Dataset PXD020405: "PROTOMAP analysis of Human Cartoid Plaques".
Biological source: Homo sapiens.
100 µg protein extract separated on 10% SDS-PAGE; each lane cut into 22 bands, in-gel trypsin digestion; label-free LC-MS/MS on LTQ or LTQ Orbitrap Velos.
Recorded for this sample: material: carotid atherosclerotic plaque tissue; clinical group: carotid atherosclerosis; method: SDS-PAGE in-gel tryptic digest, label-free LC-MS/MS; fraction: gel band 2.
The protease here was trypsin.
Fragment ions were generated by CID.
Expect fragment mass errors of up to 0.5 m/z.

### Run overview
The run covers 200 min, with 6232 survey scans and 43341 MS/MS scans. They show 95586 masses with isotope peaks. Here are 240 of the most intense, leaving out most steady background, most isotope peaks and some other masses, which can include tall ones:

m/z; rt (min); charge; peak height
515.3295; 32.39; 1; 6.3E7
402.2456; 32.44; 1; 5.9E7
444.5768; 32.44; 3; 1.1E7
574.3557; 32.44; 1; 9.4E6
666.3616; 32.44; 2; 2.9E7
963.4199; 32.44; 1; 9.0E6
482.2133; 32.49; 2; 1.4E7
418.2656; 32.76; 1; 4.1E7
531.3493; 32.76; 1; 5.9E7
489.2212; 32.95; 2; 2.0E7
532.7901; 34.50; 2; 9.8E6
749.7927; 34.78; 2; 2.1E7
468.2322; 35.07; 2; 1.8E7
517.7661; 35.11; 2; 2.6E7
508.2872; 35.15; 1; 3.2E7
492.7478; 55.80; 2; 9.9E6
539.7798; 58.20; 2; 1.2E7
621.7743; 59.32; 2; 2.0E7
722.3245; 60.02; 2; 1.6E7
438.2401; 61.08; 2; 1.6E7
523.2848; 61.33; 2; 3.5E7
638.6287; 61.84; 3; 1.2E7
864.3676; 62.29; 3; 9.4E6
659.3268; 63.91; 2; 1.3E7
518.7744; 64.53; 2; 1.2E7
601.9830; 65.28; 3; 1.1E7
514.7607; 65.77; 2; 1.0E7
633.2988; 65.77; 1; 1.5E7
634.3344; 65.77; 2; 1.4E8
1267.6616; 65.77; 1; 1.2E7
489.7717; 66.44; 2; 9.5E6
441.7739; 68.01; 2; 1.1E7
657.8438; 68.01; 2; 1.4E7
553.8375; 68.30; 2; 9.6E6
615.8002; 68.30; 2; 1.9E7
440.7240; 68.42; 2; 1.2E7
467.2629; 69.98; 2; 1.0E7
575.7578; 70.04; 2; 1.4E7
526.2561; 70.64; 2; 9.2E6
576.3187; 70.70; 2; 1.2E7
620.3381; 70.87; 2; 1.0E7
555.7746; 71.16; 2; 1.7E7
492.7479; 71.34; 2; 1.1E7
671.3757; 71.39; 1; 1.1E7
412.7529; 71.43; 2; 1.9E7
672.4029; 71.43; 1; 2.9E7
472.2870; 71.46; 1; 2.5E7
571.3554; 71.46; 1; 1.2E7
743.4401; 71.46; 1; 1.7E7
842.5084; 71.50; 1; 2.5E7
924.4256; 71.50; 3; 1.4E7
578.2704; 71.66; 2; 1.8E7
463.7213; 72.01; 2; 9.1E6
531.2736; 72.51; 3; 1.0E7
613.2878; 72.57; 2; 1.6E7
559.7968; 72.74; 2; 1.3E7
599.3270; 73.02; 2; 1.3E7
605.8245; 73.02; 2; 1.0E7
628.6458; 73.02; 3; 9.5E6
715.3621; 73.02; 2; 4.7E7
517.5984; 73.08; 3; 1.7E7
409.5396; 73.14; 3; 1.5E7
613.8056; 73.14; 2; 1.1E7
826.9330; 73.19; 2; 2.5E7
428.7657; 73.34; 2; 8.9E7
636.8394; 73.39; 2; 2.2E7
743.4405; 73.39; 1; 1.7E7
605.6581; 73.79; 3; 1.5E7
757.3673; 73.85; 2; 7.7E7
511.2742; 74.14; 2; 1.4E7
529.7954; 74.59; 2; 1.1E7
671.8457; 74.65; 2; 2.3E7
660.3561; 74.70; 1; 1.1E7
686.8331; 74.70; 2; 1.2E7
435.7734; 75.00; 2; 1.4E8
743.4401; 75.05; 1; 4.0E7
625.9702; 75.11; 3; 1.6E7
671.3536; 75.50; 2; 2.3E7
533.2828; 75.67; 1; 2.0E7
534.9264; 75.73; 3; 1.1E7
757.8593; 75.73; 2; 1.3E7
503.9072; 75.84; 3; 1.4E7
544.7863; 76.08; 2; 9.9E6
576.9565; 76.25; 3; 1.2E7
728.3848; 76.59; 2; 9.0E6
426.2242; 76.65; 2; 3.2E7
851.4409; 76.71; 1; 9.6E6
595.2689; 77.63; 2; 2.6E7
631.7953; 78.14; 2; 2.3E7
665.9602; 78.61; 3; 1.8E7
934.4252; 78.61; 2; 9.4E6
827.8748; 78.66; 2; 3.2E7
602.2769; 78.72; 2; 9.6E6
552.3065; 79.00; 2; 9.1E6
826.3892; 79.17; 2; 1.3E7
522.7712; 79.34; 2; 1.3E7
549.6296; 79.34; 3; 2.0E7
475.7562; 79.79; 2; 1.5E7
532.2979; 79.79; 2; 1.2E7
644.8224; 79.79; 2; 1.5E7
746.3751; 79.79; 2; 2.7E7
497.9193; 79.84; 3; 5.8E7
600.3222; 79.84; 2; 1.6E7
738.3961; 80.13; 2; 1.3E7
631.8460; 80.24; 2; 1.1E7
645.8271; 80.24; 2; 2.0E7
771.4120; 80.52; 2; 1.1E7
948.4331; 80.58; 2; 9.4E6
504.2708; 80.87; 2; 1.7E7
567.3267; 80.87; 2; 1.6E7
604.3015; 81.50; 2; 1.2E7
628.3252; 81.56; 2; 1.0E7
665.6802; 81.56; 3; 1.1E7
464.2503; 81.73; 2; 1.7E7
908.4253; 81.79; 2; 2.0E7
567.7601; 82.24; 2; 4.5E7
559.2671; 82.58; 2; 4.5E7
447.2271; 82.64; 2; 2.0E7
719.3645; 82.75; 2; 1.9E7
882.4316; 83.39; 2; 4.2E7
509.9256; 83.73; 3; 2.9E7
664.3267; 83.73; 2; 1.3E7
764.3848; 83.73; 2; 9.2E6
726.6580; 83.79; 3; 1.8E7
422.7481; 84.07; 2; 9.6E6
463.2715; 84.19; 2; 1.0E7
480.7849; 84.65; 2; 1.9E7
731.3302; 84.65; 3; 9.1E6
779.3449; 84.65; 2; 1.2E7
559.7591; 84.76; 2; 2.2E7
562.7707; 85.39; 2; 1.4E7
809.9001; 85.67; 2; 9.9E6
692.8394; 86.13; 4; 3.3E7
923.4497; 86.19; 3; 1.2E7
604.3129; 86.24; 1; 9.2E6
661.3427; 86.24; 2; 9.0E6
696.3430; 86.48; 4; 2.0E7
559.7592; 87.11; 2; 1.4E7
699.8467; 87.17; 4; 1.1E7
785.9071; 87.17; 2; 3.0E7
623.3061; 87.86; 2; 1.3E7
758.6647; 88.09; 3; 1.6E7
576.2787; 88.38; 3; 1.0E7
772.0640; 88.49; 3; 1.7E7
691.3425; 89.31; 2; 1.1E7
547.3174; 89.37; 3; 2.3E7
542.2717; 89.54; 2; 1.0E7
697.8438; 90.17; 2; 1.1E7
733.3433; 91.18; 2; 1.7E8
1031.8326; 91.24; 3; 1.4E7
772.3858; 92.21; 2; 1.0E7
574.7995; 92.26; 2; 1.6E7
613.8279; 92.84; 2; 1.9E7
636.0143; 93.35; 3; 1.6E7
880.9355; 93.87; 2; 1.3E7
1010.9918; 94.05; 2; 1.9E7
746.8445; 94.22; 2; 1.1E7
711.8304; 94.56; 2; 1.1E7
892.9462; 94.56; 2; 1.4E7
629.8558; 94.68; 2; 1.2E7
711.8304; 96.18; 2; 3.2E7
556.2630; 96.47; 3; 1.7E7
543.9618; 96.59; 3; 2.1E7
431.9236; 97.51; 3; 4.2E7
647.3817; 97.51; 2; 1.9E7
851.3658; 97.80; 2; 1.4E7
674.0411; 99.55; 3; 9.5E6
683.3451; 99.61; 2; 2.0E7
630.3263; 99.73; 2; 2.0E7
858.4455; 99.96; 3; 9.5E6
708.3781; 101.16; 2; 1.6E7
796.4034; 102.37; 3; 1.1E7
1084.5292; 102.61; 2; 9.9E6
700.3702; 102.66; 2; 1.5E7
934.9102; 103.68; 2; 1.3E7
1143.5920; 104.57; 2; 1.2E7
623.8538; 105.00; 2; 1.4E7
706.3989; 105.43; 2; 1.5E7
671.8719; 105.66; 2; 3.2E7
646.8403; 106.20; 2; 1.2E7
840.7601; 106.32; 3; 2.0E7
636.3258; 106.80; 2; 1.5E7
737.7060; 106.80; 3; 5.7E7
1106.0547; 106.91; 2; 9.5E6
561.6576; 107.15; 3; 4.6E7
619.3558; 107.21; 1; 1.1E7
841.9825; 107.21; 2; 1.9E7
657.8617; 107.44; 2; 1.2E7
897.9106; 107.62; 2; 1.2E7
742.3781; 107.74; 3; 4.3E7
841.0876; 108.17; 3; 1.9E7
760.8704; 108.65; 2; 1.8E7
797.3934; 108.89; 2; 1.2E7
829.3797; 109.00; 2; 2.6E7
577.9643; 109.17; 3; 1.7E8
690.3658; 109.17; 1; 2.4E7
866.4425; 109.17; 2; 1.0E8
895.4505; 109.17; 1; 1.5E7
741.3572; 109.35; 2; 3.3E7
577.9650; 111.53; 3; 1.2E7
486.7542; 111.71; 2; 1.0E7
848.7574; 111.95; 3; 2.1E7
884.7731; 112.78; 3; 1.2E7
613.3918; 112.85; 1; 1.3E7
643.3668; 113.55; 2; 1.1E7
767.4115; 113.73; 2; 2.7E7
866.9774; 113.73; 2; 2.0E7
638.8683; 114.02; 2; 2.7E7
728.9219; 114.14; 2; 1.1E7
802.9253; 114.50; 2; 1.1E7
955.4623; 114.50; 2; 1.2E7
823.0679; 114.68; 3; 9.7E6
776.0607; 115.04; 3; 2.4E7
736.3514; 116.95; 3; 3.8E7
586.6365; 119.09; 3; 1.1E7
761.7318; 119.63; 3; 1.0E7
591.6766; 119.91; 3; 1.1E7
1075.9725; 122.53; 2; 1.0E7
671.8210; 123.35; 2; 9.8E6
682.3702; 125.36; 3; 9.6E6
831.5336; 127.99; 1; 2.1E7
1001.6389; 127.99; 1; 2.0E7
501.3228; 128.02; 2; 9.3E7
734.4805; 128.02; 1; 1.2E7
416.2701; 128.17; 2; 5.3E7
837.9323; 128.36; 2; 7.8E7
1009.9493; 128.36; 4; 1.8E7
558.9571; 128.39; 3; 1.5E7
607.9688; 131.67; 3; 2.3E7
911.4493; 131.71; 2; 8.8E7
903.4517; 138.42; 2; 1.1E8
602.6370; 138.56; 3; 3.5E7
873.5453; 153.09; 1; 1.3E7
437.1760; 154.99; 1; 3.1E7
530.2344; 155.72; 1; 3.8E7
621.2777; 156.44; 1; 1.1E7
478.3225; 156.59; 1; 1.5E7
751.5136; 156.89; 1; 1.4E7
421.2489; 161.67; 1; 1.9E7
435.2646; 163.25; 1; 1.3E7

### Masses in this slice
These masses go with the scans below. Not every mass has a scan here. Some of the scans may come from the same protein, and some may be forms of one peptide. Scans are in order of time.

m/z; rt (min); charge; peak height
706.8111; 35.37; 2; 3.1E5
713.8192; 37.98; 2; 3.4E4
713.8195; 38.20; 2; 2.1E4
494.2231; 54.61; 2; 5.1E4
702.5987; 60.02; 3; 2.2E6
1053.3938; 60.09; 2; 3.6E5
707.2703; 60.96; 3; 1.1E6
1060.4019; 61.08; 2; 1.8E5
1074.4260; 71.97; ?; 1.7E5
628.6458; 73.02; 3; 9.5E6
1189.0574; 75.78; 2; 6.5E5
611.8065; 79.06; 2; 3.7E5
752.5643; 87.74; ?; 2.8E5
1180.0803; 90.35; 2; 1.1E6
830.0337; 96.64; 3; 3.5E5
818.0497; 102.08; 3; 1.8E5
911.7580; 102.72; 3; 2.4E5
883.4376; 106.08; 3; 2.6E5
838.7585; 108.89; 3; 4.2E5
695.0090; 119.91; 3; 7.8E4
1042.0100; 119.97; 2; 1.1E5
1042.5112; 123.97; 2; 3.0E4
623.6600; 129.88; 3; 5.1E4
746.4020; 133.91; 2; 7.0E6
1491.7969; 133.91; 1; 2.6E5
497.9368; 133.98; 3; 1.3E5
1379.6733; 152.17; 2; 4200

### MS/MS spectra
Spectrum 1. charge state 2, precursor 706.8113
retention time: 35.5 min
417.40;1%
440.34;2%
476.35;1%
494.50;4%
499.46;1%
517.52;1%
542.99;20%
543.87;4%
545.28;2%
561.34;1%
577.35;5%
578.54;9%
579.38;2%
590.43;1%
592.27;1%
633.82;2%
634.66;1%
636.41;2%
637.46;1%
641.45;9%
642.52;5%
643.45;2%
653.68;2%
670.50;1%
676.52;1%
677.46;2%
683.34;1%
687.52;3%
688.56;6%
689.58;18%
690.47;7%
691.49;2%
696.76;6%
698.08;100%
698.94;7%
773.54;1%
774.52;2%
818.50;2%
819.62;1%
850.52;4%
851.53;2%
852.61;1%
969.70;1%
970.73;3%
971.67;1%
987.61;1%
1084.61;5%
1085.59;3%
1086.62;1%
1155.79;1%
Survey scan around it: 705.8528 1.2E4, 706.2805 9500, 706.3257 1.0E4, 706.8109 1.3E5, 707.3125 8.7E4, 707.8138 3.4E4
Marked peaks:
ion	m/z
y5+	577.35
y7+	850.52
y8++	494.50
y9+	1084.61
y9++	542.99
y10++	578.54
b5-H2O+	545.28
b7-H2O+	818.50
parent-H2O++	698.08
b7-H2O+ 13C	819.62
y7+ 13C	851.53
y9+ 13C	1085.59
Interpretation: EQAPHC[+57.0215]IC[+57.0215]ANGR
Conf.: 99%

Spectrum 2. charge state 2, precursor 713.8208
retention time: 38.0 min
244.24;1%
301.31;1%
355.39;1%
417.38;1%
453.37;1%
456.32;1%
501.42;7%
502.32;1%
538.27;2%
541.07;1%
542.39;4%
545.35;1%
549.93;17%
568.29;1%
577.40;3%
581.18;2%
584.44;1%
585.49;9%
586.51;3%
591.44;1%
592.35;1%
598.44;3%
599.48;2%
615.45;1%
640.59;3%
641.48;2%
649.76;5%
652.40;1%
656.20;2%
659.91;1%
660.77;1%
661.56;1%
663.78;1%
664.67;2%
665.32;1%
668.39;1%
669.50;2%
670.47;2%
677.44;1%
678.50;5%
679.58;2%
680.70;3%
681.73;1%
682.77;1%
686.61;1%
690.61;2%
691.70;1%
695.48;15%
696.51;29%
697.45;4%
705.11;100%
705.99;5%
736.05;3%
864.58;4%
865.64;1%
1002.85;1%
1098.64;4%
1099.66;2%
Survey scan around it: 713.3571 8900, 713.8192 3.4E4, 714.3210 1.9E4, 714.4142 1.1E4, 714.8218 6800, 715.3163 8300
Relative to scan 1, the neutral mass is about 14.02 Da heavier. Shared peaks include scan 1's y5+. Shifted by that mass, divided by the ion's charge: scan 1's y7+ to 864.58, y8++ to 501.42, y9+ to 1098.64, y9++ to 549.93, y10++ to 585.49.
Marked peaks:
ion	m/z
y5+	577.40
y6+	690.61
y7+	864.58
y8++	501.42
y9+	1098.64
y9++	549.93
y10++	585.49
y11++	649.76
b10++	598.44
parent-H2O++	705.11
y6+ 13C	691.70
y7+ 13C	865.64
y9+ 13C	1099.66
Interpretation: EQAPHC[+71.0371]IC[+57.0215]ANGR
Conf.: 90%

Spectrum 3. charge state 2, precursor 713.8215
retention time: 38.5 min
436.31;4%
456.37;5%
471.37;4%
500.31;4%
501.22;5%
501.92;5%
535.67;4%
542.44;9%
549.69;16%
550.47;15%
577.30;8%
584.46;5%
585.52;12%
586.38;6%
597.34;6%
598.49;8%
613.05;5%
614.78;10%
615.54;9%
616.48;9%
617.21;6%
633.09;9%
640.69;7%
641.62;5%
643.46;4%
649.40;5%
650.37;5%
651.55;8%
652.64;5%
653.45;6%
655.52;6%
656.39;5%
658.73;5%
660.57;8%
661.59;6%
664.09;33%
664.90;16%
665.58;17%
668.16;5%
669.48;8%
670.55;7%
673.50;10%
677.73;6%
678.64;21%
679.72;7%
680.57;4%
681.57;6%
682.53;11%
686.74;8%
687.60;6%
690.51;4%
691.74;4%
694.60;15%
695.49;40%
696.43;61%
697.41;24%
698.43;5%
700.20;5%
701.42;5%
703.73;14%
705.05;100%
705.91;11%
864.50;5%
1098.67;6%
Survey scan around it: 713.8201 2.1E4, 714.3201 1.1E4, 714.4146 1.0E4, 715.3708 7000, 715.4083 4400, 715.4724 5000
Same precursor as scan 2 and at about the same time. Recurring here: that scan's y5+, y7+, y9++ and y10++.
Marked peaks:
ion	m/z
y5+	577.30
y7+	864.50
y9++	549.69
y10++	585.52
parent-H2O++	705.05
Interpretation: EQAPHC[+71.0371]IC[+57.0215]ANGR
Conf.: 85%
Other possibilities: other (15%)

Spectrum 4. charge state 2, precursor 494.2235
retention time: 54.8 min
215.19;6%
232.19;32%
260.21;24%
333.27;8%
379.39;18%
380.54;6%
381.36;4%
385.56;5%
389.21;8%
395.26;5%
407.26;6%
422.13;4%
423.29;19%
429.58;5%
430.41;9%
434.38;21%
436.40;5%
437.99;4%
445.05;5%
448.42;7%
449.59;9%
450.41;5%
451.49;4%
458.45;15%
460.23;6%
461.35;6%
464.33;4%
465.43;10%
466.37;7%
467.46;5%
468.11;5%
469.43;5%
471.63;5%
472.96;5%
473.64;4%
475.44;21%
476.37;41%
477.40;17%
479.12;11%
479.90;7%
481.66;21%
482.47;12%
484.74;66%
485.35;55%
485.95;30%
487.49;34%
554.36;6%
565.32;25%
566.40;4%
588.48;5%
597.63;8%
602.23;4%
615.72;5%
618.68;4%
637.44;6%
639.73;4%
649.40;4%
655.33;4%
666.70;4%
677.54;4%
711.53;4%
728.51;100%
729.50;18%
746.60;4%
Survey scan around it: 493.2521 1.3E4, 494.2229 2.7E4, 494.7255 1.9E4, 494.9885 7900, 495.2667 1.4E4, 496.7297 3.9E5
Marked peaks:
ion	m/z
y3+	333.27
y4+	434.38
y5+	565.32
y6+	728.51
b2+	260.21
b3+	423.29
b4+	554.36
b5+	655.33
b5-H2O+	637.44
a2+	232.19
a3+	395.26
parent-H2O++	484.74
y5+ 13C	566.40
y6+ 13C	729.50
Interpretation: C[+57.0215]VYMTASR
Conf.: 95%

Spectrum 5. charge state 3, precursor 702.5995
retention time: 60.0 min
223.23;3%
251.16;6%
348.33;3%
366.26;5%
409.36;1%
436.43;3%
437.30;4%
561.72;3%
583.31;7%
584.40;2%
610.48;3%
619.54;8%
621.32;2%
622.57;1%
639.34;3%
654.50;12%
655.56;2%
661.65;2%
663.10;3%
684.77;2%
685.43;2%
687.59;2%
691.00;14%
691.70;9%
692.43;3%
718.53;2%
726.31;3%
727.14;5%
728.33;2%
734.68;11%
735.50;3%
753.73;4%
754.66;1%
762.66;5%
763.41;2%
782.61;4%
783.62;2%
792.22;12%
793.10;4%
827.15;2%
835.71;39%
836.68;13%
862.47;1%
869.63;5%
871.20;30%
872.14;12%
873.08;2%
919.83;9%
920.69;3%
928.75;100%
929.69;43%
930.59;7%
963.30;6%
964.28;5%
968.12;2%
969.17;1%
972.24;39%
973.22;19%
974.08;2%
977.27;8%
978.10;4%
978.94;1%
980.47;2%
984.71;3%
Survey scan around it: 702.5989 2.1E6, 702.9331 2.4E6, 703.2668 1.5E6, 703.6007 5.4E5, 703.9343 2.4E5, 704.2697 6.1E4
Marked peaks:
ion	m/z
y3+	436.43
y4+	583.31
y7+	869.63
y8+	984.71
y12++	734.68
y13++	792.22
y14++	835.71
y15++	871.20
y16++	928.75
y17++	972.24
b2+	251.16
b3+	366.26
b4+	437.30
b6+	639.34
b10++	561.72
b12++	663.10
b13++	727.14
b14++	762.66
b17++	980.47
b3-H2O+	348.33
b6-H2O+	621.32
a2+	223.23
b11++ or y16+++	619.54
y5+ or y11++	654.50
y16-H2O++ or y16-NH3++	919.83
y4+ 13C	584.40
Interpretation: YSDASDC[+57.0215]HGEDSQAFC[+57.0215]EK
Conf.: 99%

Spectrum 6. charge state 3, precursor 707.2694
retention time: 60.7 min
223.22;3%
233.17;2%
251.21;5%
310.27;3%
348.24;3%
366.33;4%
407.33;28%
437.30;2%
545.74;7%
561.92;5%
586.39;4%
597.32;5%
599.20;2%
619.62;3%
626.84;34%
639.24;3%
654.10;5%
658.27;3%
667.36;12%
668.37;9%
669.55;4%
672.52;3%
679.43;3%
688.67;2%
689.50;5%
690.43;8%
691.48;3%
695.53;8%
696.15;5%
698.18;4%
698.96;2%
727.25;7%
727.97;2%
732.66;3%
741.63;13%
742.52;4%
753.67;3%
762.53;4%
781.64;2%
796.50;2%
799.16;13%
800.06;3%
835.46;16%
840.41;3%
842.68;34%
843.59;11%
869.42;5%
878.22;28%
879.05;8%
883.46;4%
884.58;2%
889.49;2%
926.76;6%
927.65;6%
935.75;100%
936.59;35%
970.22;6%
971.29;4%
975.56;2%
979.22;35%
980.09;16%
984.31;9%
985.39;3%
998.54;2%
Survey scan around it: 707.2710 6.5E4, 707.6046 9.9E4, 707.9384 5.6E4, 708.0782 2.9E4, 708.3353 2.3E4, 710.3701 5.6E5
Compared with scan 5, the neutral mass is about 14.01 Da heavier. Recurring here: that scan's b2+, b4+ and b6+. Moved by the same mass, divided by the ion's charge: that scan's y4+ to 597.32, y7+ to 883.46, y8+ to 998.54, y12++ to 741.63, y14++ to 842.68.
Marked peaks:
ion	m/z
y4+	597.32
y6+	796.50
y7+	883.46
y8+	998.54
y12++	741.63
y14++	842.68
y15++	878.22
y16++	935.75
y17++	979.22
b2+	251.21
b4+	437.30
b6+	639.24
b2-H2O+	233.17
a2+	223.22
b7+ or y13++	799.16
y7+ 13C	884.58
Interpretation: YSDASDC[+57.0215]HGEDSQAFC[+71.0371]EK
Conf.: 70%
Other possibilities: other (30%)

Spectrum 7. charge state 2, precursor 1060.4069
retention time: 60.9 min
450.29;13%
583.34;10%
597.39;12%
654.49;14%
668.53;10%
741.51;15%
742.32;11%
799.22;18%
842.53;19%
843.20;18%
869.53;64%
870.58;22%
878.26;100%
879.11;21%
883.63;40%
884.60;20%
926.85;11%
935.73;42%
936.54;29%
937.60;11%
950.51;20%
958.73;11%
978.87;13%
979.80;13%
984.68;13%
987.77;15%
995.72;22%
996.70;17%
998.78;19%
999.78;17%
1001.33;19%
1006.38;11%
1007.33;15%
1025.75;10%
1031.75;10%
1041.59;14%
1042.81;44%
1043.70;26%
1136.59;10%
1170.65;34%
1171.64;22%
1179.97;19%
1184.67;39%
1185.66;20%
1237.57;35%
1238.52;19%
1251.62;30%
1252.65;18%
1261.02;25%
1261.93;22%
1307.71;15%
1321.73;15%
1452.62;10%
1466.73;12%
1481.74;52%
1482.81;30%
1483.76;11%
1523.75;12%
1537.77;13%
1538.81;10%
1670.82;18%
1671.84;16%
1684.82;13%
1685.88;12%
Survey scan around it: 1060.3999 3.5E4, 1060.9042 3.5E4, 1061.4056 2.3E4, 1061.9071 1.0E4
Marked peaks: no ion series assigned
Interpretation: no confident match

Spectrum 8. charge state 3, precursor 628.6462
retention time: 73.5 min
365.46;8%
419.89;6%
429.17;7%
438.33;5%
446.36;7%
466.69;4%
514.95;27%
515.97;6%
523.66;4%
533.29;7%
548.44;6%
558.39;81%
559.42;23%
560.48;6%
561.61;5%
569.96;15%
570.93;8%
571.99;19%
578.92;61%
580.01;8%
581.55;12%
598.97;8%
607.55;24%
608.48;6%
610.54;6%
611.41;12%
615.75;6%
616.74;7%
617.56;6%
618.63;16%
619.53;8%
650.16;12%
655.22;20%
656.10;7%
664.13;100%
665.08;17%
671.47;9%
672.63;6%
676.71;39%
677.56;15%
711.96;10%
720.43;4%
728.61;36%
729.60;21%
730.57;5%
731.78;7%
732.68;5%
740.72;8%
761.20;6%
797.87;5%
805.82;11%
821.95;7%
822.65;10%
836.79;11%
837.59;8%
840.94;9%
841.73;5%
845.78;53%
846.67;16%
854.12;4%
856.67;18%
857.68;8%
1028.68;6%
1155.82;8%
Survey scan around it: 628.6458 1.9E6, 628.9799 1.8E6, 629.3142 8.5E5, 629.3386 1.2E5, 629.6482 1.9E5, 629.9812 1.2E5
Marked peaks:
ion	m/z
y6+	558.39
y7+	671.47
y8+	728.61
y9+	856.67
y12+	1155.82
y18++	845.78
b11+	1028.68
b11++	514.95
b13++	607.55
b14++	664.13
b15++	720.43
b17++	805.82
b18++	840.94
y18-H2O++	836.79
b8++ or b4+	365.46
b14-H2O++ or y14++	655.22
y6+ 13C	559.42
y9+ 13C	857.68
Interpretation: GHP[+15.9949]GPP[+15.9949]GPP[+15.9949]GEQGLP[+15.9949]GLAGK
Conf.: 55%
Other possibilities: other (45%)

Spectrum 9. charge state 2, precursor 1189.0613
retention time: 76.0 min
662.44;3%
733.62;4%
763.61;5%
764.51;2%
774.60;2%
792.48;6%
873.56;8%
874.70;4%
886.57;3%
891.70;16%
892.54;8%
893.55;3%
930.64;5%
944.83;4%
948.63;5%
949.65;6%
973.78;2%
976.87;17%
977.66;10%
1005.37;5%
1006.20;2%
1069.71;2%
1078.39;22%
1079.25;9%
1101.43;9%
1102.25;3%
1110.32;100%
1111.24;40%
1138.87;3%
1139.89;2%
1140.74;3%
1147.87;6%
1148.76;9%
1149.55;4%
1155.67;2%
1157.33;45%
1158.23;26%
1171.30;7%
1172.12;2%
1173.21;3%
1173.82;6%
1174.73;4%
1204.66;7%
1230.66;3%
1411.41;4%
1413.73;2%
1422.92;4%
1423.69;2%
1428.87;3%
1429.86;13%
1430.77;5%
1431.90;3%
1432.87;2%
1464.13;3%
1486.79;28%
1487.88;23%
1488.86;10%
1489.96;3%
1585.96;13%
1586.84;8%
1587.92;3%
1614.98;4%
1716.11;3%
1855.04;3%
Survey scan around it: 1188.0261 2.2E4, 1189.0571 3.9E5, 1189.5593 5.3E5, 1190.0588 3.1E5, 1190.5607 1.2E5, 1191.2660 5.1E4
Marked peaks:
ion	m/z
y6+	662.44
y7+	763.61
y9+	949.65
y12+	1204.66
y14+	1429.86
y15+	1486.79
y16+	1585.96
y19+	1855.04
y20++	976.87
y21++	1005.37
y23++	1110.32
y24++	1138.87
b9+	792.48
b10+	891.70
b11+	948.63
b13+	1173.82
b16+	1428.87
b18+	1614.98
b19+	1716.11
y23-H2O++	1101.43
b9-H2O+	774.60
b10-H2O+	873.56
b11-H2O+	930.64
b10-H2O+ 13C	874.70
b13+ 13C	1174.73
y14+ 13C	1430.77
y15+ 13C	1487.88
y16+ 13C	1586.84
Interpretation: TGPP[+15.9949]GPP[+15.9949]GVVGPQGPTGETGPM[+15.9949]GER
Conf.: 45%
Other possibilities: TGPP[+15.9949]GPP[+15.9949]GVVGPQGPTGETGP[+15.9949]MGER (20%); other (35%)

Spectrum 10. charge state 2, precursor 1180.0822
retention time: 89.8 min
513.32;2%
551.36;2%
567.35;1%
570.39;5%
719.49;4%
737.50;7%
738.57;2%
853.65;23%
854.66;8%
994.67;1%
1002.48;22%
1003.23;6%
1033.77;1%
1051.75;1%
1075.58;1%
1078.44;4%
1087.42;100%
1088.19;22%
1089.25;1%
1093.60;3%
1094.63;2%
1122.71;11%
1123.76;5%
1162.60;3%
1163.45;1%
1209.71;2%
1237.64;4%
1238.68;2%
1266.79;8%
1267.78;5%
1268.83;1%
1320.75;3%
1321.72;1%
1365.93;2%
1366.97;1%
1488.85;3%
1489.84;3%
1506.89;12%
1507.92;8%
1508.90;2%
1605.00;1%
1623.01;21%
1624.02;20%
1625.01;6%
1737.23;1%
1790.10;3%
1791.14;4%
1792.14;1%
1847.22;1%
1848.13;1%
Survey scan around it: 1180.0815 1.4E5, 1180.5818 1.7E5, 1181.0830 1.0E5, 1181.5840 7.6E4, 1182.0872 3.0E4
Marked peaks:
ion	m/z
y6+	570.39
y9+	853.65
y12+	1122.71
y14+	1266.79
y18+	1623.01
y22++	1002.48
y24++	1087.42
b8+	737.50
b12+	1093.60
b14+	1237.64
b17+	1506.89
b20+	1790.10
b8-H2O+	719.49
b17-H2O+	1488.85
b17-NH3+	1489.84
b8+ 13C	738.57
y9+ 13C	854.66
b12+ 13C	1094.63
y12+ 13C	1123.76
b14+ 13C	1238.68
y14+ 13C	1267.78
b17+ 13C	1507.92
y18+ 13C	1624.02
b20+ 13C	1791.14
Interpretation: GEP[+15.9949]GPP[+15.9949]GLP[+15.9949]GSVGSP[+15.9949]GVP[+15.9949]GIGPP[+15.9949]GAR
Conf.: 35%
Other possibilities: other (65%)

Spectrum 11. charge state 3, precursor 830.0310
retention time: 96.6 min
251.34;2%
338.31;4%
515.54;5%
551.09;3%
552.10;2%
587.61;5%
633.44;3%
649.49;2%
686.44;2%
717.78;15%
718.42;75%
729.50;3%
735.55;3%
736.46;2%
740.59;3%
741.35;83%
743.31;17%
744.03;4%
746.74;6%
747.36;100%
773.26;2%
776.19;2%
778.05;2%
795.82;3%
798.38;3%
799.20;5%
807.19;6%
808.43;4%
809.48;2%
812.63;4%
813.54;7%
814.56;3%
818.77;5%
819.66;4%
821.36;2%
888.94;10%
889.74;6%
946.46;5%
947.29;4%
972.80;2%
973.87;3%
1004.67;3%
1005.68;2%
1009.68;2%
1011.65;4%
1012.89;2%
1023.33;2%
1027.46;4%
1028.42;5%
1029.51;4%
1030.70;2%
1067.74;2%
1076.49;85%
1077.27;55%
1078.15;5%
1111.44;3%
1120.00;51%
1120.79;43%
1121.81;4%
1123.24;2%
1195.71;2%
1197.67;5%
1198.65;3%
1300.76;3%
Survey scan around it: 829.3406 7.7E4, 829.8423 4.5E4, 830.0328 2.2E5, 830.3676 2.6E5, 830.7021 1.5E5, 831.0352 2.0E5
Marked peaks:
ion	m/z
y5+	633.44
y17++	1027.46
y18+++	717.78
y19++	1120.00
b3+	338.31
y6-H2O+ or y13++	743.31
Interpretation: SYSPYDYQPC[+71.0371]LAGPNQDFHSK
Conf.: 35%
Other possibilities: other (65%)

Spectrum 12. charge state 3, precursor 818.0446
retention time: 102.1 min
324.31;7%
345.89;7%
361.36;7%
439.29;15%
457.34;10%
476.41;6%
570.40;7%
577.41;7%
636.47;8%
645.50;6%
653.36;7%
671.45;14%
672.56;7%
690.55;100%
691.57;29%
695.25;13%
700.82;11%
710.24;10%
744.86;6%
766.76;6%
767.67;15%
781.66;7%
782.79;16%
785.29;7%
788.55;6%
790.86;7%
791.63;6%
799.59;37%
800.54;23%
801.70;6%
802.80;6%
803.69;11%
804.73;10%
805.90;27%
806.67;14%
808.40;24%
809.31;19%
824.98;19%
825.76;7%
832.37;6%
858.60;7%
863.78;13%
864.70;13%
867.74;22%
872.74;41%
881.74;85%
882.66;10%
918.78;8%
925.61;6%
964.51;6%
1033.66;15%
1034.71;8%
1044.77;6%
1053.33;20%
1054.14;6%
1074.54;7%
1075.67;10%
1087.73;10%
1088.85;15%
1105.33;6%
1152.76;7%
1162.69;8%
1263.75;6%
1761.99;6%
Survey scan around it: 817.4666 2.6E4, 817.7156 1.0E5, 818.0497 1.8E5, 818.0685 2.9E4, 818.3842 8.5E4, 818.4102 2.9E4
Marked peaks:
ion	m/z
y6+	690.55
y6++	345.89
y7+	803.69
y8+	918.78
y9+	1033.66
y10+	1162.69
y11+	1263.75
b7+	872.74
b12++	710.24
b15++	881.74
b18-H2O++	1044.77
y6+ 13C	691.57
y9+ 13C	1034.71
Interpretation: LVYQ[+0.9840]HDDSETTEDDIPFVATR
Conf.: 75%
Other possibilities: other (25%)

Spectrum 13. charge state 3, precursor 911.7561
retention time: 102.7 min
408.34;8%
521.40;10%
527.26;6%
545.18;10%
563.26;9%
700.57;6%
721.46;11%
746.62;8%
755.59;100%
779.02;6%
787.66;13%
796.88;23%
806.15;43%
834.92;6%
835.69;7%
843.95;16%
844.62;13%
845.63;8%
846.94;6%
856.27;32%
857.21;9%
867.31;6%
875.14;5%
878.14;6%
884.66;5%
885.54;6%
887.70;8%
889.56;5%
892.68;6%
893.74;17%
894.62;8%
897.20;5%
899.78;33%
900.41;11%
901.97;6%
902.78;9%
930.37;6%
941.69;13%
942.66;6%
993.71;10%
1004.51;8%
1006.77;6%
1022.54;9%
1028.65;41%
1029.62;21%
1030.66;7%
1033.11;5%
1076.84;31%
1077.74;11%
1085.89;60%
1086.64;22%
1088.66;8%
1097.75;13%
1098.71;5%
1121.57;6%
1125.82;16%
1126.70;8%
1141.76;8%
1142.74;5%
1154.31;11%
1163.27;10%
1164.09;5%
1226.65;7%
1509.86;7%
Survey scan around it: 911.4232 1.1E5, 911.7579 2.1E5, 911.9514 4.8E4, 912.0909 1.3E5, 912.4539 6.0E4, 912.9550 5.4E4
Marked peaks:
ion	m/z
y3+	408.34
y4+	521.40
y6+	721.46
y7+	884.66
y8+	941.69
y9+	1028.65
y10+	1141.76
y15++	856.27
y20++	1085.89
b6+	563.26
b11+	1022.54
b15++	746.62
b16++	796.88
b18++	897.20
b6-H2O+	545.18
b11-H2O+	1004.51
b17-H2O++	844.62
y8+ 13C	942.66
y9+ 13C	1029.62
y10+ 13C	1142.74
Interpretation: TSESGTPSSSTPQEN[+0.9840]TISGYSLLTC[+57.0215]K
Conf.: 55%
Other possibilities: TSESGTPSSSTPQ[+0.9840]ENTISGYSLLTC[+57.0215]K (30%); other (15%)

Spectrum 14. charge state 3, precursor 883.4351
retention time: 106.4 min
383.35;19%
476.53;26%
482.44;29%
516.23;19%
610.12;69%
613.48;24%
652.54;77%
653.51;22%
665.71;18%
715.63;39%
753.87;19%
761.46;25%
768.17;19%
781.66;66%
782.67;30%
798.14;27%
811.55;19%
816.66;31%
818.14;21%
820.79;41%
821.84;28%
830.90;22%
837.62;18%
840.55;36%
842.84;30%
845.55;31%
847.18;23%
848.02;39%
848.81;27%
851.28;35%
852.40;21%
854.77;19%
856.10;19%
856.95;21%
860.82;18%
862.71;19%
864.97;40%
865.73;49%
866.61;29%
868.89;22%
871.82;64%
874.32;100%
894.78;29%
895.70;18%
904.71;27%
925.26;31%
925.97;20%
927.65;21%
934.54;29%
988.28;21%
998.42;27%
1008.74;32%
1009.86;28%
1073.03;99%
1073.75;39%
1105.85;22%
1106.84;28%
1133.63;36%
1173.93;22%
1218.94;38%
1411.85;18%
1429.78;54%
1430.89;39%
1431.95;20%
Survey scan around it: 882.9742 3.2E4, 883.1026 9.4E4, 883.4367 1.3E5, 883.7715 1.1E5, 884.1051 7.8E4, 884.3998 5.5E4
Marked peaks:
ion	m/z
y3+	383.35
y4+	482.44
y6+	652.54
y7+	781.66
y8+	894.78
y19++	1073.03
y23+++	840.55
b13+	1429.78
b13++	715.63
b15++	820.79
b17++	934.54
b21++	1133.63
y10-NH3+	1105.85
b9-H2O+	927.65
b13-H2O+	1411.85
y6+ 13C	653.51
y7+ 13C	782.67
y8+ 13C	895.70
b13+ 13C	1430.89
Interpretation: EATSDPSRTPEEEPLN[+0.9840]LEGLVAHR
Conf.: 25%
Other possibilities: other (75%)

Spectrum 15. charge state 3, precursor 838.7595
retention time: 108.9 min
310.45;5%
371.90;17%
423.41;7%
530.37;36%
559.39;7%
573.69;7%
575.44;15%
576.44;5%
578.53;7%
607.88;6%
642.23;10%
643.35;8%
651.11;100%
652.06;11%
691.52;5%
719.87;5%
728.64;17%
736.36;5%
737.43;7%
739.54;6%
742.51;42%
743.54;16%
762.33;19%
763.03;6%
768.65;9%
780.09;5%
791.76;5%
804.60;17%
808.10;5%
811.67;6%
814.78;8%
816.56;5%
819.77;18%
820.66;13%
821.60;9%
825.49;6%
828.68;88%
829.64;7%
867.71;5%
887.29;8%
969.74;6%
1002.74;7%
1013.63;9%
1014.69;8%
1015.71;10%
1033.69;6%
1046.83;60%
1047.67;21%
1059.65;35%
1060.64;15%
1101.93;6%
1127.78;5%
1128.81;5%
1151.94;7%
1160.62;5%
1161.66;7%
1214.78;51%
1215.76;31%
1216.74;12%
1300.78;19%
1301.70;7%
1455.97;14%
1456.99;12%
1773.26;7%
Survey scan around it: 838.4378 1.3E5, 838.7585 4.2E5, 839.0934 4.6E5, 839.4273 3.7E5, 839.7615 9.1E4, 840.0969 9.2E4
Marked peaks:
ion	m/z
y7+	742.51
y7++	371.90
y10+	1059.65
y10++	530.37
y13+	1300.78
y13++	651.11
y22++	1046.83
y24++	1151.94
b3+	310.45
b4+	423.41
b13+	1214.78
b13++	607.88
b16+	1455.97
b16++	728.64
b19++	887.29
b6-H2O+	575.44
b18-H2O++	804.60
b25-H2O++	1161.66
b6-H2O+ 13C	576.44
y7+ 13C	743.54
y10+ 13C	1060.64
b13+ 13C	1215.76
y13+ 13C	1301.70
b16+ 13C	1456.99
Interpretation: IVPLP[+15.9949]GPPGAEGLPGSP[+15.9949]GFP[+15.9949]GPQGDR
Conf.: 15%
Other possibilities: IVPLPGPP[+15.9949]GAEGLPGSP[+15.9949]GFP[+15.9949]GPQGDR (15%); other (70%)

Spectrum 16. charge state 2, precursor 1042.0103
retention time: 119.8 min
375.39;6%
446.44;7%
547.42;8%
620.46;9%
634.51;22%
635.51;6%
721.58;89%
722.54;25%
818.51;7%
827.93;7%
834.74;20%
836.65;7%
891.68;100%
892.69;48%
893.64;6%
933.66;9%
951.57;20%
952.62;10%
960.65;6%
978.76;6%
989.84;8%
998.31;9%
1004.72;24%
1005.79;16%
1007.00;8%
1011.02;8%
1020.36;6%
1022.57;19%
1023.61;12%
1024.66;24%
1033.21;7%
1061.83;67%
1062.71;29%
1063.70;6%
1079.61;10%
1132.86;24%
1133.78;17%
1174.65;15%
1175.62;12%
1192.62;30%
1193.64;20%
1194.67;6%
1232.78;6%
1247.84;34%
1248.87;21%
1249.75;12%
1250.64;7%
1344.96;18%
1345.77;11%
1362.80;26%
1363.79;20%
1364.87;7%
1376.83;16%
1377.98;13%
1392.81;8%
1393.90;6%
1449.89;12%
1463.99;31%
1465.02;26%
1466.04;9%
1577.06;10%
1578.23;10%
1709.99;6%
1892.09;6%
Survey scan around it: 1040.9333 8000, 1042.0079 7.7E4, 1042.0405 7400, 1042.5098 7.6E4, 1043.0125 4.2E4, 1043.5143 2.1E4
Marked peaks:
ion	m/z
y3+	375.39
y4+	446.44
y5+	547.42
y6+	634.51
y7+	721.58
y8+	834.74
y9+	891.68
y10+	1004.72
y11+	1061.83
y12+	1132.86
y13+	1247.84
y14+	1376.83
y15+	1463.99
y16+	1577.06
b6+	620.46
b8+	836.65
b9+	951.57
b10+	1022.57
b11+	1079.61
b12+	1192.62
b13+	1249.75
b14+	1362.80
b15+	1449.89
b8-H2O+	818.51
b12-H2O+	1174.65
b13-NH3+	1232.78
b20-NH3+	1892.09
b9-H2O+ or y18-H2O++	933.66
parent-H2O++	1033.21
y6+ 13C	635.51
y7+ 13C	722.54
y9+ 13C	892.69
b9+ 13C	952.62
y10+ 13C	1005.79
b10+ 13C	1023.61
y11+ 13C	1062.71
y12+ 13C	1133.78
b12-H2O+ 13C	1175.62
b12+ 13C	1193.64
y13+ 13C	1248.87
b13+ 13C	1250.64
b14+ 13C	1363.79
y14+ 13C	1377.98
y15+ 13C	1465.02
y16+ 13C	1578.23
Interpretation: AGAFC[+57.0215]LSEDAGLGISSTASLR
Conf.: 99%

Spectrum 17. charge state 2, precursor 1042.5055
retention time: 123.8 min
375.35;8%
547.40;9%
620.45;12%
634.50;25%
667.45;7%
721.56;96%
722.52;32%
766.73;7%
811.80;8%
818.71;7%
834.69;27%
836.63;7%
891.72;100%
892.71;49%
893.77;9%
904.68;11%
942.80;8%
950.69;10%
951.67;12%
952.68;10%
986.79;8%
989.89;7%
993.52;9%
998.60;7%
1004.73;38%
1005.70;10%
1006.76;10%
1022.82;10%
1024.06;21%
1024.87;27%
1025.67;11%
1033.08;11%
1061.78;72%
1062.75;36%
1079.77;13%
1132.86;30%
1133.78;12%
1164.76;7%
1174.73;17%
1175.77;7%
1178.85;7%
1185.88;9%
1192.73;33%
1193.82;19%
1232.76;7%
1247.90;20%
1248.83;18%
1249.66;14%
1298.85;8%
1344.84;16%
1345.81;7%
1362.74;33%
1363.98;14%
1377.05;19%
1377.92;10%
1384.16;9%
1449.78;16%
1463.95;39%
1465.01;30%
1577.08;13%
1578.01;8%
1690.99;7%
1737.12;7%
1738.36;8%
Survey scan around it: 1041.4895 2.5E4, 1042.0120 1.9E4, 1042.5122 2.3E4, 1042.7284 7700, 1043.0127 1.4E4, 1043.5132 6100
Marked peaks:
ion	m/z
y3+	375.35
y5+	547.40
y6+	634.50
y7+	721.56
y8+	834.69
y9+	891.72
y10+	1004.73
y11+	1061.78
y12+	1132.86
y13+	1247.90
y14+	1377.05
y15+	1463.95
y16+	1577.08
y17+	1737.12
y18++	942.80
b6+	620.45
b8+	836.63
b9+	951.67
b11+	1079.77
b12+	1192.73
b14+	1362.74
b15+	1449.78
y10-H2O+	986.79
b8-H2O+	818.71
b12-H2O+	1174.73
b13-NH3+	1232.76
b14-H2O+	1344.84
b18-H2O+	1690.99
a12+	1164.76
parent-H2O++	1033.08
y7+ 13C	722.52
y9+ 13C	892.71
y10+ 13C	1005.70
y11+ 13C	1062.75
y12+ 13C	1133.78
b12-H2O+ 13C	1175.77
b12+ 13C	1193.82
y13+ 13C	1248.83
y14+ 13C	1377.92
y15+ 13C	1465.01
y16+ 13C	1578.01
Interpretation: AGAFC[+57.0215]LSEDAGLGISSTASLR at M+1
Conf.: 90%

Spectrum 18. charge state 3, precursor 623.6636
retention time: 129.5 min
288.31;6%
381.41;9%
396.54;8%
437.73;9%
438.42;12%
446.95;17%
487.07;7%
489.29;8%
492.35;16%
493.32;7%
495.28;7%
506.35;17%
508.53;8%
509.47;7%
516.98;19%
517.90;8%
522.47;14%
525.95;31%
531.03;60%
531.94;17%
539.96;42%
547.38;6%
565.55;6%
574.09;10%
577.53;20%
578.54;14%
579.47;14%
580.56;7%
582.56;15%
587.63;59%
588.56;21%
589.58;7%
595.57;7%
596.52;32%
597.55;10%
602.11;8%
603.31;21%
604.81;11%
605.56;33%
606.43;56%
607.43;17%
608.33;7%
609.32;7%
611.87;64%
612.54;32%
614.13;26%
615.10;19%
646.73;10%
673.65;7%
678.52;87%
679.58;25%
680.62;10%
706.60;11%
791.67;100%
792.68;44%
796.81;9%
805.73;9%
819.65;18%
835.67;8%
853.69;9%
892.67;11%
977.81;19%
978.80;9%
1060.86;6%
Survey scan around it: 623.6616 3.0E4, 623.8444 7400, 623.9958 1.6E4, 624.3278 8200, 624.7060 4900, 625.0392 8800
Marked peaks:
ion	m/z
y4+	506.35
y5+	577.53
y6+	678.52
y7+	791.67
y8+	977.81
b8+	892.67
b8++	446.95
b10++	596.52
b14++	805.73
y9-H2O+	1060.86
b10-H2O++	587.63
b12-H2O++	673.65
b9-H2O++ or y9-H2O++	531.03
y9++ or b9++	539.96
y6+ 13C	679.58
y7+ 13C	792.68
y8+ 13C	978.80
Interpretation: YGRNQGN[+0.9840]TWLTAFVLK
Conf.: 50%
Other possibilities: YGRN[+0.9840]QGNTWLTAFVLK (25%); YGRNQ[+0.9840]GNTWLTAFVLK (5%); other (20%)

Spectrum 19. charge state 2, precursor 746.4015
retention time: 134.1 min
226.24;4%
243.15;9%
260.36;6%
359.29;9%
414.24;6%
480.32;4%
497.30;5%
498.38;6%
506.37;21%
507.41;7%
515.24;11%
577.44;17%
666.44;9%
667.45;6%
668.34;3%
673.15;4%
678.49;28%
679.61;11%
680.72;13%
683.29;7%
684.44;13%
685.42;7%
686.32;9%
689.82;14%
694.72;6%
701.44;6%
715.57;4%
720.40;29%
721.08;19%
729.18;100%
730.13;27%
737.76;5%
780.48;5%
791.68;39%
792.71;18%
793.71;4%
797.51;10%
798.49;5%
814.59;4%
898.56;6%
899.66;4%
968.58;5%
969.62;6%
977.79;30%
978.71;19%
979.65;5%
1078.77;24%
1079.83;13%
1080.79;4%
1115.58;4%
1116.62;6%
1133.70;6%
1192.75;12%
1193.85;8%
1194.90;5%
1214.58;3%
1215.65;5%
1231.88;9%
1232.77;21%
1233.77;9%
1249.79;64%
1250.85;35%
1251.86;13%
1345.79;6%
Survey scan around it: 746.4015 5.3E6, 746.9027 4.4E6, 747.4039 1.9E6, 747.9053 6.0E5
Marked peaks:
ion	m/z
y2+	260.36
y3+	359.29
y4+	506.37
y5+	577.44
y6+	678.49
y7+	791.68
y8+	977.79
y9+	1078.77
y10+	1192.75
y11+	1249.79
y12++	689.82
b2+	243.15
b4+	414.24
b5+	515.24
b6+	701.44
b7+	814.59
b10+	1133.70
b11+	1232.77
b12+	1345.79
y11-H2O+	1231.88
y12-H2O++	680.72
b2-NH3+	226.24
b5-H2O+	497.30
b5-NH3+	498.38
b6-H2O+	683.29
b6-NH3+	684.44
b7-NH3+	797.51
b8-NH3+	898.56
b9-H2O+	968.58
b9-NH3+	969.62
b10-H2O+	1115.58
b10-NH3+	1116.62
b11-H2O+	1214.58
b11-NH3+	1215.65
y4+ 13C	507.41
y6+ 13C	679.61
b6-NH3+ 13C	685.42
y7+ 13C	792.71
b7-NH3+ 13C	798.49
b8-NH3+ 13C	899.66
y8+ 13C	978.71
y9+ 13C	1079.83
y10+ 13C	1193.85
b11+ 13C	1233.77
y11+ 13C	1250.85
Interpretation: NQGNTWLTAFVLK
Conf.: 99%

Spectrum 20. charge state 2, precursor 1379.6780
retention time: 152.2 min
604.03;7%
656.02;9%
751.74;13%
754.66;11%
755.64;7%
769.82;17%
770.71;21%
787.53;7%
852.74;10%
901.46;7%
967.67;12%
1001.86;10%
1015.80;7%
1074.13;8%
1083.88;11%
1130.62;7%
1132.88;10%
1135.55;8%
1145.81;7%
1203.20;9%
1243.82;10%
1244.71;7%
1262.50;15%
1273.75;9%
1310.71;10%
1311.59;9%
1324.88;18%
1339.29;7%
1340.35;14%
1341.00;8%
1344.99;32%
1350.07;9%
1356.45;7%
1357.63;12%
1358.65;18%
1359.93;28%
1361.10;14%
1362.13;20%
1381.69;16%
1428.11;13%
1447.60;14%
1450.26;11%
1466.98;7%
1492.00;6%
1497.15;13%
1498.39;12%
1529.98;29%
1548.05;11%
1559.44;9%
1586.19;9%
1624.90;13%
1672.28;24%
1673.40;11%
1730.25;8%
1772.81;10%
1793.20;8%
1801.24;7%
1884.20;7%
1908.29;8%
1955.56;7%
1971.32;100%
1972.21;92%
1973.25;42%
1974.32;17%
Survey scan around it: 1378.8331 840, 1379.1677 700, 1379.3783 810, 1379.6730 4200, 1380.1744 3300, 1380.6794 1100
Marked peaks:
ion	m/z
y7+	852.74
y8+	967.67
y9+	1130.62
y10+	1243.82
y14+	1672.28
y17+	1971.32
b8+	787.53
b10+	1015.80
b8-H2O+	769.82
b15-H2O+	1497.15
a12+	1145.81
y10+ 13C	1244.71
y14+ 13C	1673.40
y17+ 13C	1972.21
Interpretation: GTETTLALPMASDLLLYDVTENSM[+15.9949]R at M+1
Conf.: 65%
Other possibilities: other (35%)

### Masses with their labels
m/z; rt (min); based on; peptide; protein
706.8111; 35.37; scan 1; EQAPHC[+57.0215]IC[+57.0215]ANGR; A2M
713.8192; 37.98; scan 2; EQAPHC[+71.0371]IC[+57.0215]ANGR; A2M
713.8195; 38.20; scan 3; EQAPHC[+71.0371]IC[+57.0215]ANGR; A2M
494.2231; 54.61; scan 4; C[+57.0215]VYMTASR; MRC2
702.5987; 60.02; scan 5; YSDASDC[+57.0215]HGEDSQAFC[+57.0215]EK; A2M
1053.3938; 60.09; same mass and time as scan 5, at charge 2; YSDASDC[+57.0215]HGEDSQAFC[+57.0215]EK; A2M
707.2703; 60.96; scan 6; YSDASDC[+57.0215]HGEDSQAFC[+71.0371]EK (uncertain); A2M, if the peptide is right
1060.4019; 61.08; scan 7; unknown; -
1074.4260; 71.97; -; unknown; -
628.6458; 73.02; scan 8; GHP[+15.9949]GPP[+15.9949]GPP[+15.9949]GEQGLP[+15.9949]GLAGK (uncertain); COL5A1, if the peptide is right
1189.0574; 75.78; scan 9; TGPP[+15.9949]GPP[+15.9949]GVVGPQGPTGETGPM[+15.9949]GER (only a guess); COL5A1, if the peptide is right
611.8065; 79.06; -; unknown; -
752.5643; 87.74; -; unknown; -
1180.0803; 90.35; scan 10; GEP[+15.9949]GPP[+15.9949]GLP[+15.9949]GSVGSP[+15.9949]GVP[+15.9949]GIGPP[+15.9949]GAR (only a guess); COL4A1, if the peptide is right
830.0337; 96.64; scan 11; SYSPYDYQPC[+71.0371]LAGPNQDFHSK (only a guess); TNS1, if the peptide is right
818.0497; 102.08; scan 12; LVYQ[+0.9840]HDDSETTEDDIPFVATR (uncertain); CSPG4, if the peptide is right
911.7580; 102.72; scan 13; TSESGTPSSSTPQEN[+0.9840]TISGYSLLTC[+57.0215]K (site uncertain); KLKB1
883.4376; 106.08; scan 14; EATSDPSRTPEEEPLN[+0.9840]LEGLVAHR (only a guess); TNS1, if the peptide is right
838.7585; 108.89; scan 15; IVPLP[+15.9949]GPPGAEGLPGSP[+15.9949]GFP[+15.9949]GPQGDR (only a guess); COL4A1, if the peptide is right
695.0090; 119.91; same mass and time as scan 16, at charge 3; AGAFC[+57.0215]LSEDAGLGISSTASLR; A2M (or a close relative)
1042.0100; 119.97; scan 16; AGAFC[+57.0215]LSEDAGLGISSTASLR; A2M (or a close relative)
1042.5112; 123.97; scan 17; AGAFC[+57.0215]LSEDAGLGISSTASLR at M+1; A2M (or a close relative)
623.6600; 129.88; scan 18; YGRNQGN[+0.9840]TWLTAFVLK (site uncertain); A2M (or a close relative)
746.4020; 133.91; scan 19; NQGNTWLTAFVLK; A2M (or a close relative)
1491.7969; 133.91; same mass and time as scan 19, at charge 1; NQGNTWLTAFVLK; A2M (or a close relative)
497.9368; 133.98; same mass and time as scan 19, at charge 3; NQGNTWLTAFVLK; A2M (or a close relative)
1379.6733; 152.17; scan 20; GTETTLALPMASDLLLYDVTENSM[+15.9949]R at M+1 (uncertain); COL14A1, if the peptide is right

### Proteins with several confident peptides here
- Scans 1, 2, 3, 5, 16, 17, 18 and 19: 5 peptides of Alpha-2-macroglobulin (A2M, P01023). These scans cover residues 272-289, 767-787, 842-853 and 1032-1047 of its 1474 residues. 3 of the peptides could also come from a close relative. Scan 6 may belong here too.